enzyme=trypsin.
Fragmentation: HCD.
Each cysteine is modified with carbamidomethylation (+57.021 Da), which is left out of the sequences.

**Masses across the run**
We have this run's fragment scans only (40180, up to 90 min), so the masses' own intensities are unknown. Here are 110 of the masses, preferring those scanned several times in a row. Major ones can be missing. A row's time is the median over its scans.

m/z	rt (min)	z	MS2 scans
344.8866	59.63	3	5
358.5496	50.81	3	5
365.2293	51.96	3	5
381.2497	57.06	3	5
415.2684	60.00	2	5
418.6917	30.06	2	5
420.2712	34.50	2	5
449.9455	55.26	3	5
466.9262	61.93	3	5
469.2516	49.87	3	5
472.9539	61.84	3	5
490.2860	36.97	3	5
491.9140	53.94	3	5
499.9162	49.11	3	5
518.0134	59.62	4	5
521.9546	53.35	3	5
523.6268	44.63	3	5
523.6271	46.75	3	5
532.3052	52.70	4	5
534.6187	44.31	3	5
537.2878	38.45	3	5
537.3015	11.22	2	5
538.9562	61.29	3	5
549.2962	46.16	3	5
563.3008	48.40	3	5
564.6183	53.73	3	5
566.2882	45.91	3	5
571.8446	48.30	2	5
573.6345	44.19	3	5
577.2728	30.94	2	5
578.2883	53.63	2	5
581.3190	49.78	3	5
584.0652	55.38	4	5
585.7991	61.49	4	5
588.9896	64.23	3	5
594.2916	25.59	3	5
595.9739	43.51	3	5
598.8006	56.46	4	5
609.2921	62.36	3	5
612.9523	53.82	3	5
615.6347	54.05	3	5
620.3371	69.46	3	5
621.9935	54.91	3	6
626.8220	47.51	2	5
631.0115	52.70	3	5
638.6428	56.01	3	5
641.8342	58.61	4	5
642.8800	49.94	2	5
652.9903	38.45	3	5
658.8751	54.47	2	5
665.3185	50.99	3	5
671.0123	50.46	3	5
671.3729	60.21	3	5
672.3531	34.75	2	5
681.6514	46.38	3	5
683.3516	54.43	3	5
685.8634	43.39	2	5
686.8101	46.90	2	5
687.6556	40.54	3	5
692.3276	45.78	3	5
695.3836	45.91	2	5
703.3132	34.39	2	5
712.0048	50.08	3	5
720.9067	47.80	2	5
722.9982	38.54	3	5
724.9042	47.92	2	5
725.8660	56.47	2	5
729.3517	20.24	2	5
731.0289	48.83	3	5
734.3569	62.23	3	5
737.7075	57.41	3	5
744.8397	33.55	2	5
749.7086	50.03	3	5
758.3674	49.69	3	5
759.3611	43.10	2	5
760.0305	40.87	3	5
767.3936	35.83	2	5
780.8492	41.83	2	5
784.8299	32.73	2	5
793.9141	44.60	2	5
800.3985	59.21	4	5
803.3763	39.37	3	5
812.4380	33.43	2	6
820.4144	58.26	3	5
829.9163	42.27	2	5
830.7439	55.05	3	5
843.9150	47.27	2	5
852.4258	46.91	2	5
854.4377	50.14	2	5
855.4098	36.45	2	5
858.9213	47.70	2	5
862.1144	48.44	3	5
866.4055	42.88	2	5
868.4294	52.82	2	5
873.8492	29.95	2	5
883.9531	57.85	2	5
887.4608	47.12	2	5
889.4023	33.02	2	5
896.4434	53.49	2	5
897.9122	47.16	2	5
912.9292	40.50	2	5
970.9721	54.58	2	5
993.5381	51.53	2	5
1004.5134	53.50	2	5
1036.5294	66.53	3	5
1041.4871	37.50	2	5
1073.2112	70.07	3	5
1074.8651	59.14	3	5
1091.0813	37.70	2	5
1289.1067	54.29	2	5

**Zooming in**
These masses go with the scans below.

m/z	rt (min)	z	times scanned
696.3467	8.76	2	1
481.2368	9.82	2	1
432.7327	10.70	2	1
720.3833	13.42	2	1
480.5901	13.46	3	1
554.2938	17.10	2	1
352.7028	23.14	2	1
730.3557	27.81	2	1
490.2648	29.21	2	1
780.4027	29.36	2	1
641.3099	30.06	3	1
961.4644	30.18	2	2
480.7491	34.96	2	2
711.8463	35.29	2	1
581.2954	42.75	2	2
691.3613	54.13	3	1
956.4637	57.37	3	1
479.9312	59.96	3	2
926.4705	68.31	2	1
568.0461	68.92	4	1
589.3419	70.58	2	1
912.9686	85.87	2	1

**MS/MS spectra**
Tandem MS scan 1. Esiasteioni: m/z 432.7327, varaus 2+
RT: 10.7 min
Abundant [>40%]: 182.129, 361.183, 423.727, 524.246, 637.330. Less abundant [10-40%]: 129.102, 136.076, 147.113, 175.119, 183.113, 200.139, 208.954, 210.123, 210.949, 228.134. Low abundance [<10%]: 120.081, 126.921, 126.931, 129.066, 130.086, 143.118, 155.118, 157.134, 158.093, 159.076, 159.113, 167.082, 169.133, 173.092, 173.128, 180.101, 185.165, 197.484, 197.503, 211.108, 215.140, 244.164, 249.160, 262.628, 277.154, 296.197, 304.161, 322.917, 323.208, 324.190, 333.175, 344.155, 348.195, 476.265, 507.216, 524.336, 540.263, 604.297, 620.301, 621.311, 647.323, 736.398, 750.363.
Marked peaks: 136.08 [Imm-Y], 158.09 [y1-NH3], 175.12 [y1], 200.14 [a2], 210.12 [b2-H2O], 211.11 [b2-NH3], 228.13 [b2], 249.16 [IY-CO internal], 262.63 [y4++], 277.15 [IY internal], 304.16 [y2], 323.21 [b3-H2O], 324.19 [b3-NH3], 344.16 [y3-NH3], 361.18 [y3], 423.73 [precursor-H2O++], 507.22 [y4-NH3], 524.25 [y4], 620.30 [y5-NH3], 637.33 [y5], 736.40 [y6]
Proposed sequence: QVIYGER 99%

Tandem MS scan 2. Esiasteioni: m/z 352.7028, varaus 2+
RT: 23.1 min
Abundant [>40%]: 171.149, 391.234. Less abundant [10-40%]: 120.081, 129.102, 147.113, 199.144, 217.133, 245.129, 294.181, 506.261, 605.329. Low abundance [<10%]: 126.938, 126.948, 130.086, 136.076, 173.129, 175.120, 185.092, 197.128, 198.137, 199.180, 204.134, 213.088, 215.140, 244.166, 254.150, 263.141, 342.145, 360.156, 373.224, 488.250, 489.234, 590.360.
Marked peaks: no assignments
Proposed sequence: none found

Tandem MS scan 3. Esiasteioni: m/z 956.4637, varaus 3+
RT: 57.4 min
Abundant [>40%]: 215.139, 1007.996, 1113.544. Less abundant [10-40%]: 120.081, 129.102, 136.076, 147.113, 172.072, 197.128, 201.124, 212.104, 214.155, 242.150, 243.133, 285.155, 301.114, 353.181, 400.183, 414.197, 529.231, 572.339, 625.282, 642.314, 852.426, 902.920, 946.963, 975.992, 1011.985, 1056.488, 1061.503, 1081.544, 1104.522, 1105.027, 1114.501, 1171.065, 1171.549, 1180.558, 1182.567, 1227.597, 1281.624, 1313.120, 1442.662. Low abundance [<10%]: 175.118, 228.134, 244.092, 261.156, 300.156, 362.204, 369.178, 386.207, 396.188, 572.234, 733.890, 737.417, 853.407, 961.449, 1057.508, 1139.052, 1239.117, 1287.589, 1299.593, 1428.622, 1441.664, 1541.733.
Marked peaks: 120.08 [Imm-F], 129.10 [y1-H2O], 147.11 [y1], 172.07 [GN internal], 201.12 [TV internal], 212.10 [PN internal], 215.14 [a2], 228.13 [NL internal], 243.13 [b2], 244.09 [QD internal], 285.16 [GNL internal], 300.16 [b3], 301.11 [EGN internal], 386.21 [a4], 396.19 [b4-H2O], 400.18 [GNLD internal], 414.20 [b4], 572.34 [y6-H2O], 625.28 [b6-NH3], 642.31 [b6], 737.42 [y7], 853.41 [b8], 902.92 [y16++], 975.99 [y18-CH4SO++], 1008.00 [y18++], 1056.49 [y10], 1081.54 [y20-CH4SO++], 1104.52 [y20-H2O++], 1105.03 [y20-NH3++], 1113.54 [y20++], 1139.05 [y21-CH4SO++], 1171.07 [y21++], 1171.55 [y11], 1227.60 [y22++], 1299.59 [y12], 1313.12 [y24++], 1428.62 [y13]
Proposed sequence: IEGNLDPNPITFKEQDGM[Oxidation]DFAATTVK 99%

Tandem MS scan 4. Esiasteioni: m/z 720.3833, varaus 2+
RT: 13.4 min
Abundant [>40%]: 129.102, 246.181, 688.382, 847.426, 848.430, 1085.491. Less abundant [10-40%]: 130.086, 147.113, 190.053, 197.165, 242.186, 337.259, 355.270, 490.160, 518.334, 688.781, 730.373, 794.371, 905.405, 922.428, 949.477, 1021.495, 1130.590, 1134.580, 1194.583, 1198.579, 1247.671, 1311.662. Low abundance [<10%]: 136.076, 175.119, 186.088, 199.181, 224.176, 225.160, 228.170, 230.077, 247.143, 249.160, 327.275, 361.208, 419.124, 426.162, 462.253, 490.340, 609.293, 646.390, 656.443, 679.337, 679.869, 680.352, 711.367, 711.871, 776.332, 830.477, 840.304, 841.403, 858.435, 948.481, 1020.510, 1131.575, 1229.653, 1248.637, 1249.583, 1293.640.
Marked peaks: 129.10 [y1-H2O], 130.09 [y1-NH3], 136.08 [Imm-Y], 147.11 [y1], 186.09 [QG internal], 224.18 [b2-H2O], 225.16 [b2-NH3], 228.17 [y2-H2O], 242.19 [b2], 246.18 [y2], 327.28 [a3], 337.26 [b3-H2O], 355.27 [b3], 361.21 [y3], 462.25 [y4], 490.34 [a4], 518.33 [b4], 609.29 [y5], 646.39 [b5], 688.38 [precursor-CH4SO++], 711.87 [precursor-NH3++], 730.37 [y7-CH4SO], 794.37 [y7], 858.44 [y8-CH4SO], 905.41 [y8-NH3], 922.43 [y8], 1021.50 [y9-CH4SO], 1085.49 [y9], 1130.59 [b10-CH4SO], 1134.58 [y10-CH4SO], 1194.58 [b10], 1198.58 [y10], 1229.65 [b11-CH4SO], 1293.64 [b11], 1311.66 [y11]
Proposed sequence: KLIYQGQM[Oxidation]TDVK 99%

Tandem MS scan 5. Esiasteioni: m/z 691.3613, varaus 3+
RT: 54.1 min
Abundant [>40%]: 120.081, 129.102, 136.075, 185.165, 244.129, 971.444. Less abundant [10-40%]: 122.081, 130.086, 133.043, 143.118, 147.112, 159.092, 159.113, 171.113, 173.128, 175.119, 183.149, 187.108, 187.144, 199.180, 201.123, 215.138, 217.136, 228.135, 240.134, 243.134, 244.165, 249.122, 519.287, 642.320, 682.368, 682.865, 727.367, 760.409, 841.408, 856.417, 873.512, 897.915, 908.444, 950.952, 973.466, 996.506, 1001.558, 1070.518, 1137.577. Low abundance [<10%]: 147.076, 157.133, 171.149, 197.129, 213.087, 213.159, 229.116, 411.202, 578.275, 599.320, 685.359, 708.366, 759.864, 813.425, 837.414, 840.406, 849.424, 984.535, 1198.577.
Marked peaks: 129.10 [y1-H2O], 130.09 [y1-NH3], 147.11 [y1], 599.32 [y10-H2O++], 642.32 [b5], 685.36 [precursor-NH3+++], 760.41 [y6], 837.41 [y14++], 856.42 [b7], 873.51 [y7], 971.44 [b8], 984.54 [y8-NH3], 1001.56 [y8], 1070.52 [b9], 1198.58 [b10]
Proposed sequence: RLQDEVDDVQLNLEKEK via the M+1 peak 99%

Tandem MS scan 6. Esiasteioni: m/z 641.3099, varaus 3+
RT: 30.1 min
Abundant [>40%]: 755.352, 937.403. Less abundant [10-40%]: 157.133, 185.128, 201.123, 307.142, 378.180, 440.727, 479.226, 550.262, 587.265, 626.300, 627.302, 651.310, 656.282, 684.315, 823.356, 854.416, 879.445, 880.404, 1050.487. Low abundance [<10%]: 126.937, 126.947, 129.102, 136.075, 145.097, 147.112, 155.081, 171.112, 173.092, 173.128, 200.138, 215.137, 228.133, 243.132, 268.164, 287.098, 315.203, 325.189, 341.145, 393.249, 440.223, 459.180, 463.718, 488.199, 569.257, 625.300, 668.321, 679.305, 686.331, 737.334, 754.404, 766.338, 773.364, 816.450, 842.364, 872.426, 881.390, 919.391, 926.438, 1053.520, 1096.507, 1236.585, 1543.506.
Marked peaks: 129.10 [y1-H2O], 145.10 [TA-CO internal], 147.11 [y1], 155.08 [TA-H2O internal], 171.11 [AV internal], 173.09 [TA internal], 173.13 [a2], 201.12 [b2], 228.13 [GAV internal], 287.10 [GGGD internal], 307.14 [y2], 378.18 [y3], 479.23 [y4], 550.26 [y5], 569.26 [b6-H2O], 587.27 [b6], 651.31 [y6], 668.32 [y14++], 686.33 [b7], 755.35 [b8-H2O], 766.34 [y7], 773.36 [b8], 823.36 [y8], 854.42 [b9-H2O], 872.43 [b9], 919.39 [y10-H2O], 937.40 [y10], 1050.49 [y11], 1236.59 [y13]
Proposed sequence: VTEEGAVSVIGGGDTATACK 99%

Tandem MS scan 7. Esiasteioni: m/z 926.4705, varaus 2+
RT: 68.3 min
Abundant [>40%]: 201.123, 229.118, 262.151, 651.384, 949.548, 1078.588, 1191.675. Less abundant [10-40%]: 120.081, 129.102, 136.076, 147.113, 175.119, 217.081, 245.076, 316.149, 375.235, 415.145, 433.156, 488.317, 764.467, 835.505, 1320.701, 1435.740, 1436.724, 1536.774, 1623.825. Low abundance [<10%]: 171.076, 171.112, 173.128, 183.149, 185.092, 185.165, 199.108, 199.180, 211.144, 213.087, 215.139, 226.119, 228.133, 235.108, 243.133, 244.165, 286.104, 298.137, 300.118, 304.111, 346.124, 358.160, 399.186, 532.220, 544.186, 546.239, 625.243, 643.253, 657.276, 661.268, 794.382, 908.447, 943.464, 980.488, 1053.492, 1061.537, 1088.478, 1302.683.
Marked peaks: 136.08 [Imm-Y], 175.12 [y1], 201.12 [a2], 215.14 [EL-CO internal], 217.08 [ES internal], 229.12 [b2], 243.13 [EL internal], 245.08 [DE internal], 262.15 [y2], 286.10 [STD-H2O internal], 298.14 [b3-H2O], 304.11 [STD internal], 316.15 [b3], 346.12 [TDE internal], 358.16 [DEL internal], 375.24 [y3], 399.19 [b4-H2O], 433.16 [ESTD internal], 488.32 [y4], 532.22 [b5], 643.25 [b6-H2O], 651.38 [y5], 661.27 [b6], 764.47 [y6], 835.51 [y7], 949.55 [y8], 1078.59 [y9], 1088.48 [b10], 1191.68 [y10], 1320.70 [y11], 1435.74 [y12], 1536.77 [y13], 1623.83 [y14]
Proposed sequence: VESTDELENAIYLISR 99%

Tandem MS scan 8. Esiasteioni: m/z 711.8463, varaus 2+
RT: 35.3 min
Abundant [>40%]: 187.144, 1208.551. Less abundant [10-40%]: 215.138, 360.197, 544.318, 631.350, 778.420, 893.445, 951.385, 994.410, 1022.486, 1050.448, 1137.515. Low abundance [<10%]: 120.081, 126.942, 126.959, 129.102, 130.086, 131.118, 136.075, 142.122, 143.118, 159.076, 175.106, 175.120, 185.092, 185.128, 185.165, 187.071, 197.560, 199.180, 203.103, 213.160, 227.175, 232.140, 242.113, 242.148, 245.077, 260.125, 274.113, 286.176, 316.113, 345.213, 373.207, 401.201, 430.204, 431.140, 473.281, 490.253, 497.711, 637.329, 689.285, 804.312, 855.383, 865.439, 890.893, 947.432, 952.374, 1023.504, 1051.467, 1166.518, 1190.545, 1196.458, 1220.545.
Marked peaks: 120.08 [Imm-F], 159.08 [SA internal], 175.12 [y1], 185.13 [IA internal], 187.07 [AD internal], 187.14 [a2], 215.14 [b2], 232.14 [y2], 242.15 [IQ internal], 245.08 [DE internal], 286.18 [b3], 316.11 [ADE internal], 360.20 [y3], 373.21 [a4], 401.20 [b4], 431.14 [ADED internal], 473.28 [y4], 544.32 [y5], 631.35 [y6], 778.42 [y7], 893.45 [y8], 1022.49 [y9], 1137.52 [y10], 1190.55 [y11-H2O], 1208.55 [y11]
Proposed sequence: TIADEDFSAIQGR 99%

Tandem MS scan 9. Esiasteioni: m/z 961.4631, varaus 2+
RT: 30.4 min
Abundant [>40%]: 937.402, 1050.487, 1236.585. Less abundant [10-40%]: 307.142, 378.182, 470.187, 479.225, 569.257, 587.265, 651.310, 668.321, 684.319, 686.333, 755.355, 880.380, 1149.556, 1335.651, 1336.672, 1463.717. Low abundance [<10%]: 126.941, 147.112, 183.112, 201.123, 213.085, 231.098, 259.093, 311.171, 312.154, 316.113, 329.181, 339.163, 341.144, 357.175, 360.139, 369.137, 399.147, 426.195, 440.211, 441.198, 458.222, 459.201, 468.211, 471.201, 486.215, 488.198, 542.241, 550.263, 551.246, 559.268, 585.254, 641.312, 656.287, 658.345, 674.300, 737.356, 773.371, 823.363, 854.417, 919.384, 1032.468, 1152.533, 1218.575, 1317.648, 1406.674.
Same neutral mass as scan 6, in a different charge state and at about the same time. Recurring here: scan 6's y4, y5, y6, y8, y10, y11, y13 and y14++.
Marked peaks: 147.11 [y1], 183.11 [b2-H2O], 201.12 [b2], 213.09 [TE-H2O internal], 231.10 [TE internal], 259.09 [EE internal], 307.14 [y2], 312.15 [b3-H2O], 316.11 [EEG internal], 357.18 [EGAV internal], 360.14 [TEE internal], 378.18 [y3], 441.20 [b4-H2O], 459.20 [b4], 479.23 [y4], 550.26 [y5], 559.27 [a6], 569.26 [b6-H2O], 587.27 [b6], 651.31 [y6], 668.32 [y14++], 686.33 [b7], 755.36 [b8-H2O], 773.37 [b8], 823.36 [y8], 854.42 [b9-H2O], 880.38 [y9], 919.38 [y10-H2O], 937.40 [y10], 1032.47 [y11-H2O], 1050.49 [y11], 1149.56 [y12], 1218.58 [y13-H2O], 1236.59 [y13], 1317.65 [y14-H2O], 1335.65 [y14], 1406.67 [y15], 1463.72 [y16]
Proposed sequence: VTEEGAVSVIGGGDTATACK 99%

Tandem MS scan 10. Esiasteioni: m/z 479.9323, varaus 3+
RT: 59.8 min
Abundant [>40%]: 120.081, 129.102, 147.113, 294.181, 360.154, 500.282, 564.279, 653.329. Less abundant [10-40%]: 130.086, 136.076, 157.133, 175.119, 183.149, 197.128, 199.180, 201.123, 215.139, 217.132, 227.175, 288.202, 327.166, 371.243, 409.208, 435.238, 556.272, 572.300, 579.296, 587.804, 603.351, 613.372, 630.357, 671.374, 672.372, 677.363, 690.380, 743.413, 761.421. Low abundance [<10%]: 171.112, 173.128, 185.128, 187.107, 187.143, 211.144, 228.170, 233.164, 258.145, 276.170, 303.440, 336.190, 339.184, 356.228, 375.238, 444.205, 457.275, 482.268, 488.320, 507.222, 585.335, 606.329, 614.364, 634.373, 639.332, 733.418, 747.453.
Marked peaks: 120.08 [Imm-F], 175.12 [y1], 211.14 [b2-NH3], 228.17 [b2], 288.20 [y2], 339.18 [y5++], 375.24 [b3], 435.24 [y3], 488.32 [b4], 500.28 [y4-CH4SO], 564.28 [y4], 585.34 [b5-H2O], 603.35 [b5], 672.37 [b6-H2O], 677.36 [y5], 690.38 [b6], 733.42 [a7], 743.41 [b7-H2O], 761.42 [b7]
Proposed sequence: KVFIDSAIEM[Oxidation]LR 99%
Likely interfering peptide: VKQTVDIPFDFK [z=3] - 147.11 [y1], 294.18 [y2], 356.23 [b3], 409.21 [y3], 457.28 [b4], 556.27 [y4], 653.33 [y5], 671.37 [b6]

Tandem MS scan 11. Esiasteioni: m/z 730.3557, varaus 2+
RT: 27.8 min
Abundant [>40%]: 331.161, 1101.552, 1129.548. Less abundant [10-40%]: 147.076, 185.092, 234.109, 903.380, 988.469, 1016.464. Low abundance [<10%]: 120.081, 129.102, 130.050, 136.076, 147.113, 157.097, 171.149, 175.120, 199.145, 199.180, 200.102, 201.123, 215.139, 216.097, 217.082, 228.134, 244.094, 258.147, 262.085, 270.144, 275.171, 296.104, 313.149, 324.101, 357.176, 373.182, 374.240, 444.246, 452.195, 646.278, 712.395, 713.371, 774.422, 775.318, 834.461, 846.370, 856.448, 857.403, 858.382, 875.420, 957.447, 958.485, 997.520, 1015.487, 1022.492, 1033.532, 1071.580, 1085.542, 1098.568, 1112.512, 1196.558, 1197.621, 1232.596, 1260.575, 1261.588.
Marked peaks: 130.05 [y1-NH3], 147.08 [y1], 157.10 [PS-CO internal], 185.09 [PS internal], 216.10 [y2-H2O], 217.08 [y2-NH3], 234.11 [y2], 313.15 [y3-H2O], 331.16 [y3], 373.18 [b3], 444.25 [y4], 452.20 [b9++], 646.28 [b6], 775.32 [b7], 903.38 [b9], 988.47 [a10], 1016.46 [b10], 1101.55 [a11], 1112.51 [b11-NH3], 1129.55 [b11]
Proposed sequence: RTDGTDEAGIIPSQ 99%

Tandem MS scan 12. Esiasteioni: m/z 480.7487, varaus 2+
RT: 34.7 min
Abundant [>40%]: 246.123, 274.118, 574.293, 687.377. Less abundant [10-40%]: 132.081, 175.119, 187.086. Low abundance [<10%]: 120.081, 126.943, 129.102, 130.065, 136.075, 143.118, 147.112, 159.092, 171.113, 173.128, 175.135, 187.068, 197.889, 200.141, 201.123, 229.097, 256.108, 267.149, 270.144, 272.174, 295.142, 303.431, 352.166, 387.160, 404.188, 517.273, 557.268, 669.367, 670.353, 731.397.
Marked peaks: 143.12 [LG-CO internal], 159.09 [Imm-W], 171.11 [LG internal], 175.12 [y1], 246.12 [a2], 256.11 [b2-H2O], 274.12 [b2], 387.16 [y3-NH3], 404.19 [y3], 517.27 [y4], 557.27 [y5-NH3], 574.29 [y5], 669.37 [y6-H2O], 670.35 [y6-NH3], 687.38 [y6]
Proposed sequence: SWLGLNDR 98%

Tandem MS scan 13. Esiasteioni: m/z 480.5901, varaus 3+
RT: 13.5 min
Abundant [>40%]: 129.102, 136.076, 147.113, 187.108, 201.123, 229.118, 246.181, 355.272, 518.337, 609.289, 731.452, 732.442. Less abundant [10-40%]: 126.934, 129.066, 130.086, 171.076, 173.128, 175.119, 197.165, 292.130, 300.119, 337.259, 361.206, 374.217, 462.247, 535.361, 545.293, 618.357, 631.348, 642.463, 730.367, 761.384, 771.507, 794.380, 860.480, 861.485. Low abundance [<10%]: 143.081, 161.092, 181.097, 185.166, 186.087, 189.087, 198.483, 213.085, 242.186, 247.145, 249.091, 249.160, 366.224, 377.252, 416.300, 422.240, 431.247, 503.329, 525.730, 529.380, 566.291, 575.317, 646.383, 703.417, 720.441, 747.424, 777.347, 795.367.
Same neutral mass as scan 4, at another charge and at about the same time. The peaks in common include scan 4's b4, b5, y1, y2, y3, y4, y5 and y7.
Marked peaks: 129.10 [y1-H2O], 130.09 [y1-NH3], 136.08 [Imm-Y], 147.11 [y1], 242.19 [b2], 246.18 [y2], 337.26 [b3-H2O], 355.27 [b3], 361.21 [y3], 462.25 [y4], 518.34 [b4], 545.29 [y5-CH4SO], 609.29 [y5], 646.38 [b5], 703.42 [b6], 777.35 [y7-NH3], 794.38 [y7]
Proposed sequence: KLIYQGQM[Oxidation]TDVK 99%

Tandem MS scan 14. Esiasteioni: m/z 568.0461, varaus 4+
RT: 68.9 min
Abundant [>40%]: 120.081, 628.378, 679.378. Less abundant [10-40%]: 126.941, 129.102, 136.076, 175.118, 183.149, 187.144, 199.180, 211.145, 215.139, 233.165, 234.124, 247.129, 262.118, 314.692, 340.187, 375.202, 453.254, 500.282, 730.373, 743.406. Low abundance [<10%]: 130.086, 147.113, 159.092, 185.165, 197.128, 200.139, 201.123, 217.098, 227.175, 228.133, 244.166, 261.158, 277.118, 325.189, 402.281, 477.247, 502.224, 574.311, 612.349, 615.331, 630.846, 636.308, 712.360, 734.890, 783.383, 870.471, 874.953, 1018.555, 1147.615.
Marked peaks: 120.08 [Imm-F], 129.10 [y1-H2O], 130.09 [y1-NH3], 147.11 [y1], 183.15 [PI-CO internal], 211.15 [PI internal], 233.17 [FI-CO internal], 234.12 [a2], 261.16 [FI internal], 262.12 [b2], 277.12 [FE internal], 314.69 [y5++], 340.19 [EPI internal], 375.20 [b3], 402.28 [y3], 453.25 [y11+++], 574.31 [y9++], 628.38 [y5], 630.85 [y10++], 636.31 [b5], 679.38 [y11++], 730.37 [PIEFKD internal], 734.89 [y12-H2O++], 743.41 [y6], 783.38 [b6], 1018.56 [y8], 1147.62 [y9]
Proposed sequence: NFIFNFEPIEFKDPEVRK 99%

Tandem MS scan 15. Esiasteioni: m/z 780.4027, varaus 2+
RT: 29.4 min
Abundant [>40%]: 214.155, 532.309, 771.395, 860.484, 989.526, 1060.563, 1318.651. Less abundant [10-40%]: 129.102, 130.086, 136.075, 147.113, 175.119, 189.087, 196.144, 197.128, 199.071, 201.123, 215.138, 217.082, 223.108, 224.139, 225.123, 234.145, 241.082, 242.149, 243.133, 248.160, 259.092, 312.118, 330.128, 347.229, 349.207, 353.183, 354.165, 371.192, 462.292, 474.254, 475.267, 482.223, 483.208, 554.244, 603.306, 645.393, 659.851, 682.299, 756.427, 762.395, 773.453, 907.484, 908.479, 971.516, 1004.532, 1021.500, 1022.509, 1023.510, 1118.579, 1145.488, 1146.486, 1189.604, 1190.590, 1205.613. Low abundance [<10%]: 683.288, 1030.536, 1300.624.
Marked peaks: no assignments
Proposed sequence: not identified

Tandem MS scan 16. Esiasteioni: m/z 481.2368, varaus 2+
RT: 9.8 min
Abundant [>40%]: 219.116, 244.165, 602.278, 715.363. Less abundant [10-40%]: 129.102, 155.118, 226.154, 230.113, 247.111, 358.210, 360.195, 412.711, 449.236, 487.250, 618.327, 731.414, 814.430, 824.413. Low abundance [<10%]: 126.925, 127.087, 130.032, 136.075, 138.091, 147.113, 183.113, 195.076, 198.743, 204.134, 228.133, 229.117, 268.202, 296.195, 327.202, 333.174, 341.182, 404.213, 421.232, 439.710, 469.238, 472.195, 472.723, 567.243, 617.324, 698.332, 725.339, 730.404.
Marked peaks: 129.10 [y1-H2O], 147.11 [y1], 183.11 [b2-CH4SO], 219.12 [a2], 226.15 [y2-H2O], 229.12 [LD internal], 244.17 [y2], 247.11 [b2], 296.20 [b3-CH4SO], 341.18 [y3-NH3], 358.21 [y3], 360.20 [b3], 449.24 [precursor-CH4SO++], 469.24 [y4-H2O], 472.72 [precursor-NH3++], 487.25 [y4], 602.28 [y5], 698.33 [y6-NH3], 715.36 [y6], 814.43 [y7]
Proposed sequence: M[Oxidation]VLDENPK 99%

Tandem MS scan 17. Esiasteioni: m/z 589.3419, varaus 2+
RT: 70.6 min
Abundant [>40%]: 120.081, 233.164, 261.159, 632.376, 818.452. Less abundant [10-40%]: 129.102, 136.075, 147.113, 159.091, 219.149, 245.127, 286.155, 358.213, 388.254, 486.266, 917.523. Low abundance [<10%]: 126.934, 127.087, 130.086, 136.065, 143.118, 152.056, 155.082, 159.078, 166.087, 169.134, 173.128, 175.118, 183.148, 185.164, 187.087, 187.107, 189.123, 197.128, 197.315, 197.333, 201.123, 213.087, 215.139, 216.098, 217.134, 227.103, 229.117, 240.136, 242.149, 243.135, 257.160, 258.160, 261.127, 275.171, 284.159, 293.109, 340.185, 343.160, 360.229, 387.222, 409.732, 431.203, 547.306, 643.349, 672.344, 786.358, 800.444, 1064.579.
Marked peaks: 120.08 [Imm-F], 129.10 [y1-H2O], 130.09 [y1-NH3], 147.11 [y1], 159.09 [Imm-W], 217.13 [PF-CO internal], 233.16 [a2], 242.15 [IQ internal], 245.13 [PF internal], 257.16 [y2-H2O], 258.16 [VW-CO internal], 261.16 [b2], 275.17 [y2], 286.16 [VW internal], 358.21 [PFI internal], 360.23 [b3], 388.25 [y3], 409.73 [y6++], 632.38 [y5], 643.35 [b5], 818.45 [y6], 917.52 [y7], 1064.58 [y8]
Proposed sequence: IFVWPFIQK 99%

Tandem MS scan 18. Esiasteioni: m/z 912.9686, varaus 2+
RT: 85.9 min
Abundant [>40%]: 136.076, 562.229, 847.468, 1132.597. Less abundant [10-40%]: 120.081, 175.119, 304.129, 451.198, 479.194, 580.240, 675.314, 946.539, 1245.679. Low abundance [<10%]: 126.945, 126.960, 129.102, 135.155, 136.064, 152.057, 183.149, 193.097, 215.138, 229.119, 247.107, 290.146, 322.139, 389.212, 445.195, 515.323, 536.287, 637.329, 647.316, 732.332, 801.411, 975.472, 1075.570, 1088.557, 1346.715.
Marked peaks: 120.08 [Imm-F], 136.08 [Imm-Y], 175.12 [y1], 215.14 [TI internal], 229.12 [EV internal], 290.15 [y2], 304.13 [GYT-H2O internal], 322.14 [GYT internal], 389.21 [y3], 451.20 [a4], 479.19 [b4], 536.29 [y4], 562.23 [b5-H2O], 580.24 [b5], 637.33 [y5], 675.31 [b6-H2O], 732.33 [b7-H2O], 847.47 [y7], 946.54 [y8], 1075.57 [y9], 1132.60 [y10], 1245.68 [y11], 1346.72 [y12]
Proposed sequence: [Gln->pyro-Glu]-QFGYTIGEVPITFVDR 90%

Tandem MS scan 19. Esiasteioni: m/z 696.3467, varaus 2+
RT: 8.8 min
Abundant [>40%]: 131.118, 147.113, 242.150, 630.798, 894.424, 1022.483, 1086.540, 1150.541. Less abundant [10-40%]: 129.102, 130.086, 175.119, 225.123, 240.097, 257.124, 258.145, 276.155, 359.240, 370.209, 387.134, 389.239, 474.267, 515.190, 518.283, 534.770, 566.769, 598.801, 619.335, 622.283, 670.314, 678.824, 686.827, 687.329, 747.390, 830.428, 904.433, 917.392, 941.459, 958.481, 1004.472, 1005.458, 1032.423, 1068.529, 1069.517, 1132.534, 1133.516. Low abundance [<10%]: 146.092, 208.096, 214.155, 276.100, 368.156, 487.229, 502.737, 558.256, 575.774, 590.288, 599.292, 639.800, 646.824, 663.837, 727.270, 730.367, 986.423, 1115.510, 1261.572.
Marked peaks: 129.10 [y1-H2O], 130.09 [y1-NH3], 147.11 [y1], 214.16 [a2], 225.12 [b2-NH3], 242.15 [b2], 257.12 [QQ internal], 258.15 [y2-H2O], 276.10 [QM[Oxidation] internal], 276.16 [y2], 370.21 [b3], 389.24 [y3], 502.74 [y8-H2O++], 518.28 [y4], 566.77 [y9-H2O++], 575.77 [y9++], 619.34 [y5], 630.80 [y10-H2O++], 639.80 [y10++], 730.37 [y6-NH3], 747.39 [y6], 830.43 [y7-CH4SO], 894.42 [y7], 958.48 [y8-CH4SO], 986.42 [b8-NH3], 1004.47 [y8-H2O], 1005.46 [y8-NH3], 1022.48 [y8], 1086.54 [y9-CH4SO], 1132.53 [y9-H2O], 1133.52 [y9-NH3], 1150.54 [y9], 1261.57 [y10-NH3]
Proposed sequence: IQQQM[Oxidation]QTELEK 99%

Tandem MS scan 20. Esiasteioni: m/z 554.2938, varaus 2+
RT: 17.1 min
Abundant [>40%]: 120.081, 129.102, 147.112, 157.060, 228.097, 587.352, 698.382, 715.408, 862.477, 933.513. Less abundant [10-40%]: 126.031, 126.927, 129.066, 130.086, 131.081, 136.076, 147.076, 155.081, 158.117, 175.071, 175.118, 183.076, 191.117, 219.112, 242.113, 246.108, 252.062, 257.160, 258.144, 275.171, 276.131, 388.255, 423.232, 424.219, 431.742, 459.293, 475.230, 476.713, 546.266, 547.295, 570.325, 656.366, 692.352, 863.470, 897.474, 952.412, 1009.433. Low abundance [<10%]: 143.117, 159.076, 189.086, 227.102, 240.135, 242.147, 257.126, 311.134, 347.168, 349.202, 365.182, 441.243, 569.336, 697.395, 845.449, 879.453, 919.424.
Marked peaks: 120.08 [Imm-F], 129.10 [y1-H2O], 130.09 [y1-NH3], 131.08 [SA-CO internal], 147.08 [a2], 147.11 [y1], 157.06 [b2-H2O], 159.08 [SA internal], 175.07 [b2], 191.12 [AF-CO internal], 219.11 [AF internal], 228.10 [b3-H2O], 242.15 [IQ internal], 246.11 [b3], 257.13 [QQ internal], 257.16 [y2-H2O], 258.14 [y2-NH3], 275.17 [y2], 276.13 [FQ internal], 347.17 [AFQ internal], 388.26 [y3], 423.23 [y7-NH3++], 431.74 [y7++], 441.24 [QQAI internal], 459.29 [y4], 475.23 [AFQQ internal], 570.33 [y5-NH3], 587.35 [y5], 698.38 [y6-NH3], 715.41 [y6], 845.45 [y7-NH3], 862.48 [y7], 933.51 [y8]
Proposed sequence: SSAFQQAIQK 50% or SSAFQQALQK 50%

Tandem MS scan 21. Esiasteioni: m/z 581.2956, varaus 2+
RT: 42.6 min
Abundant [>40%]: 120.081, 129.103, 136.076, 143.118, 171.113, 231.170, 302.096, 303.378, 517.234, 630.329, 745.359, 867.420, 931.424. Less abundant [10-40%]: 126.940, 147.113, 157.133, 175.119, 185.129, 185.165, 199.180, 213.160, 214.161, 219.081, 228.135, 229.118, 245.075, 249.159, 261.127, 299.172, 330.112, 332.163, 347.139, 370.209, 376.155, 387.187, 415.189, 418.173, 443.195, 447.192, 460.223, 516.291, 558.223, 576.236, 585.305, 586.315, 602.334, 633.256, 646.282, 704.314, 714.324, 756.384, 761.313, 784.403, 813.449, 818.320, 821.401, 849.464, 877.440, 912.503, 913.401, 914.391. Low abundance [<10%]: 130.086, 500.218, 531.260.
Marked peaks: 143.12 [a2], 171.11 [b2], 213.16 [y2-H2O], 214.16 [y2-H2O M+1], 231.17 [y2], 299.17 [b3], 332.16 [AM[Oxidation]I internal], 347.14 [QAM[Oxidation] internal], 370.21 [b4], 376.16 [M[Oxidation]ID internal], 418.17 [AQAM[Oxidation] internal], 447.19 [AM[Oxidation]ID internal], 460.22 [QAM[Oxidation]I internal], 500.22 [b5-NH3], 602.33 [a6], 630.33 [b6], 745.36 [b7], 867.42 [b9-CH4SO], 913.40 [b9-H2O], 914.39 [b9-NH3], 931.42 [b9]
Proposed sequence: VAQAM[Oxidation]IDEGLV 99%

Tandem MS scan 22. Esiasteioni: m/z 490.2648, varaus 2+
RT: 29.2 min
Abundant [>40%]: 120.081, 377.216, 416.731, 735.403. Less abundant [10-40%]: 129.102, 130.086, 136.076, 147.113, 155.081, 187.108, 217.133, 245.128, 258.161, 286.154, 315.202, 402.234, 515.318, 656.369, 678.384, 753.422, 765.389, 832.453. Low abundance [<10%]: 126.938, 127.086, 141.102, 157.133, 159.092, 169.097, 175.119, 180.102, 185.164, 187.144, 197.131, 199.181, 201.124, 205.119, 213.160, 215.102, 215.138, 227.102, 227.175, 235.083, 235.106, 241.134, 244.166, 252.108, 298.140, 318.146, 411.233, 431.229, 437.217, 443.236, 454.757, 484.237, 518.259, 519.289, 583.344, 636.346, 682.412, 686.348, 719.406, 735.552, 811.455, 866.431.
Marked peaks: 120.08 [Imm-F], 127.09 [PG-CO internal], 129.10 [y1-H2O], 130.09 [y1-NH3], 136.08 [Imm-Y], 141.10 [PA-CO internal], 147.11 [y1], 155.08 [PG internal], 169.10 [PA internal], 201.12 [y2-NH3], 217.13 [a2], 245.13 [b2], 258.16 [y5++], 315.20 [y3], 318.15 [PGY internal], 402.23 [y4], 416.73 [y8++], 431.23 [PGYL internal], 515.32 [y5], 518.26 [PGYLS internal], 678.38 [y6], 735.40 [y7], 832.45 [y8]
Proposed sequence: FPGYLSPAK 99%

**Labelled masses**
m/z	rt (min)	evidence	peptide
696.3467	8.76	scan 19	IQQQM[Oxidation]QTELEK
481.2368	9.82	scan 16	M[Oxidation]VLDENPK
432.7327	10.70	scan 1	QVIYGER
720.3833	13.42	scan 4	KLIYQGQM[Oxidation]TDVK
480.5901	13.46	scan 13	KLIYQGQM[Oxidation]TDVK
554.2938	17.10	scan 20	SSAFQQAIQK (I or L uncertain)
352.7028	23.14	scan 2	unassigned
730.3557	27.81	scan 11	RTDGTDEAGIIPSQ
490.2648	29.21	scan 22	FPGYLSPAK
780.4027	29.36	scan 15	unassigned
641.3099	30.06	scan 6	VTEEGAVSVIGGGDTATACK
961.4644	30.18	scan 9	VTEEGAVSVIGGGDTATACK
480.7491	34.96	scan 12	SWLGLNDR
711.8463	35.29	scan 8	TIADEDFSAIQGR
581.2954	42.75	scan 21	VAQAM[Oxidation]IDEGLV
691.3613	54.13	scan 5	RLQDEVDDVQLNLEKEK via the M+1 peak
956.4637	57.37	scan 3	IEGNLDPNPITFKEQDGM[Oxidation]DFAATTVK
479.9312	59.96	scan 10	KVFIDSAIEM[Oxidation]LR
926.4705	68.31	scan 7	VESTDELENAIYLISR
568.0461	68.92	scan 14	NFIFNFEPIEFKDPEVRK
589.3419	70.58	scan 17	IFVWPFIQK
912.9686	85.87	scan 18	[Gln->pyro-Glu]-QFGYTIGEVPITFVDR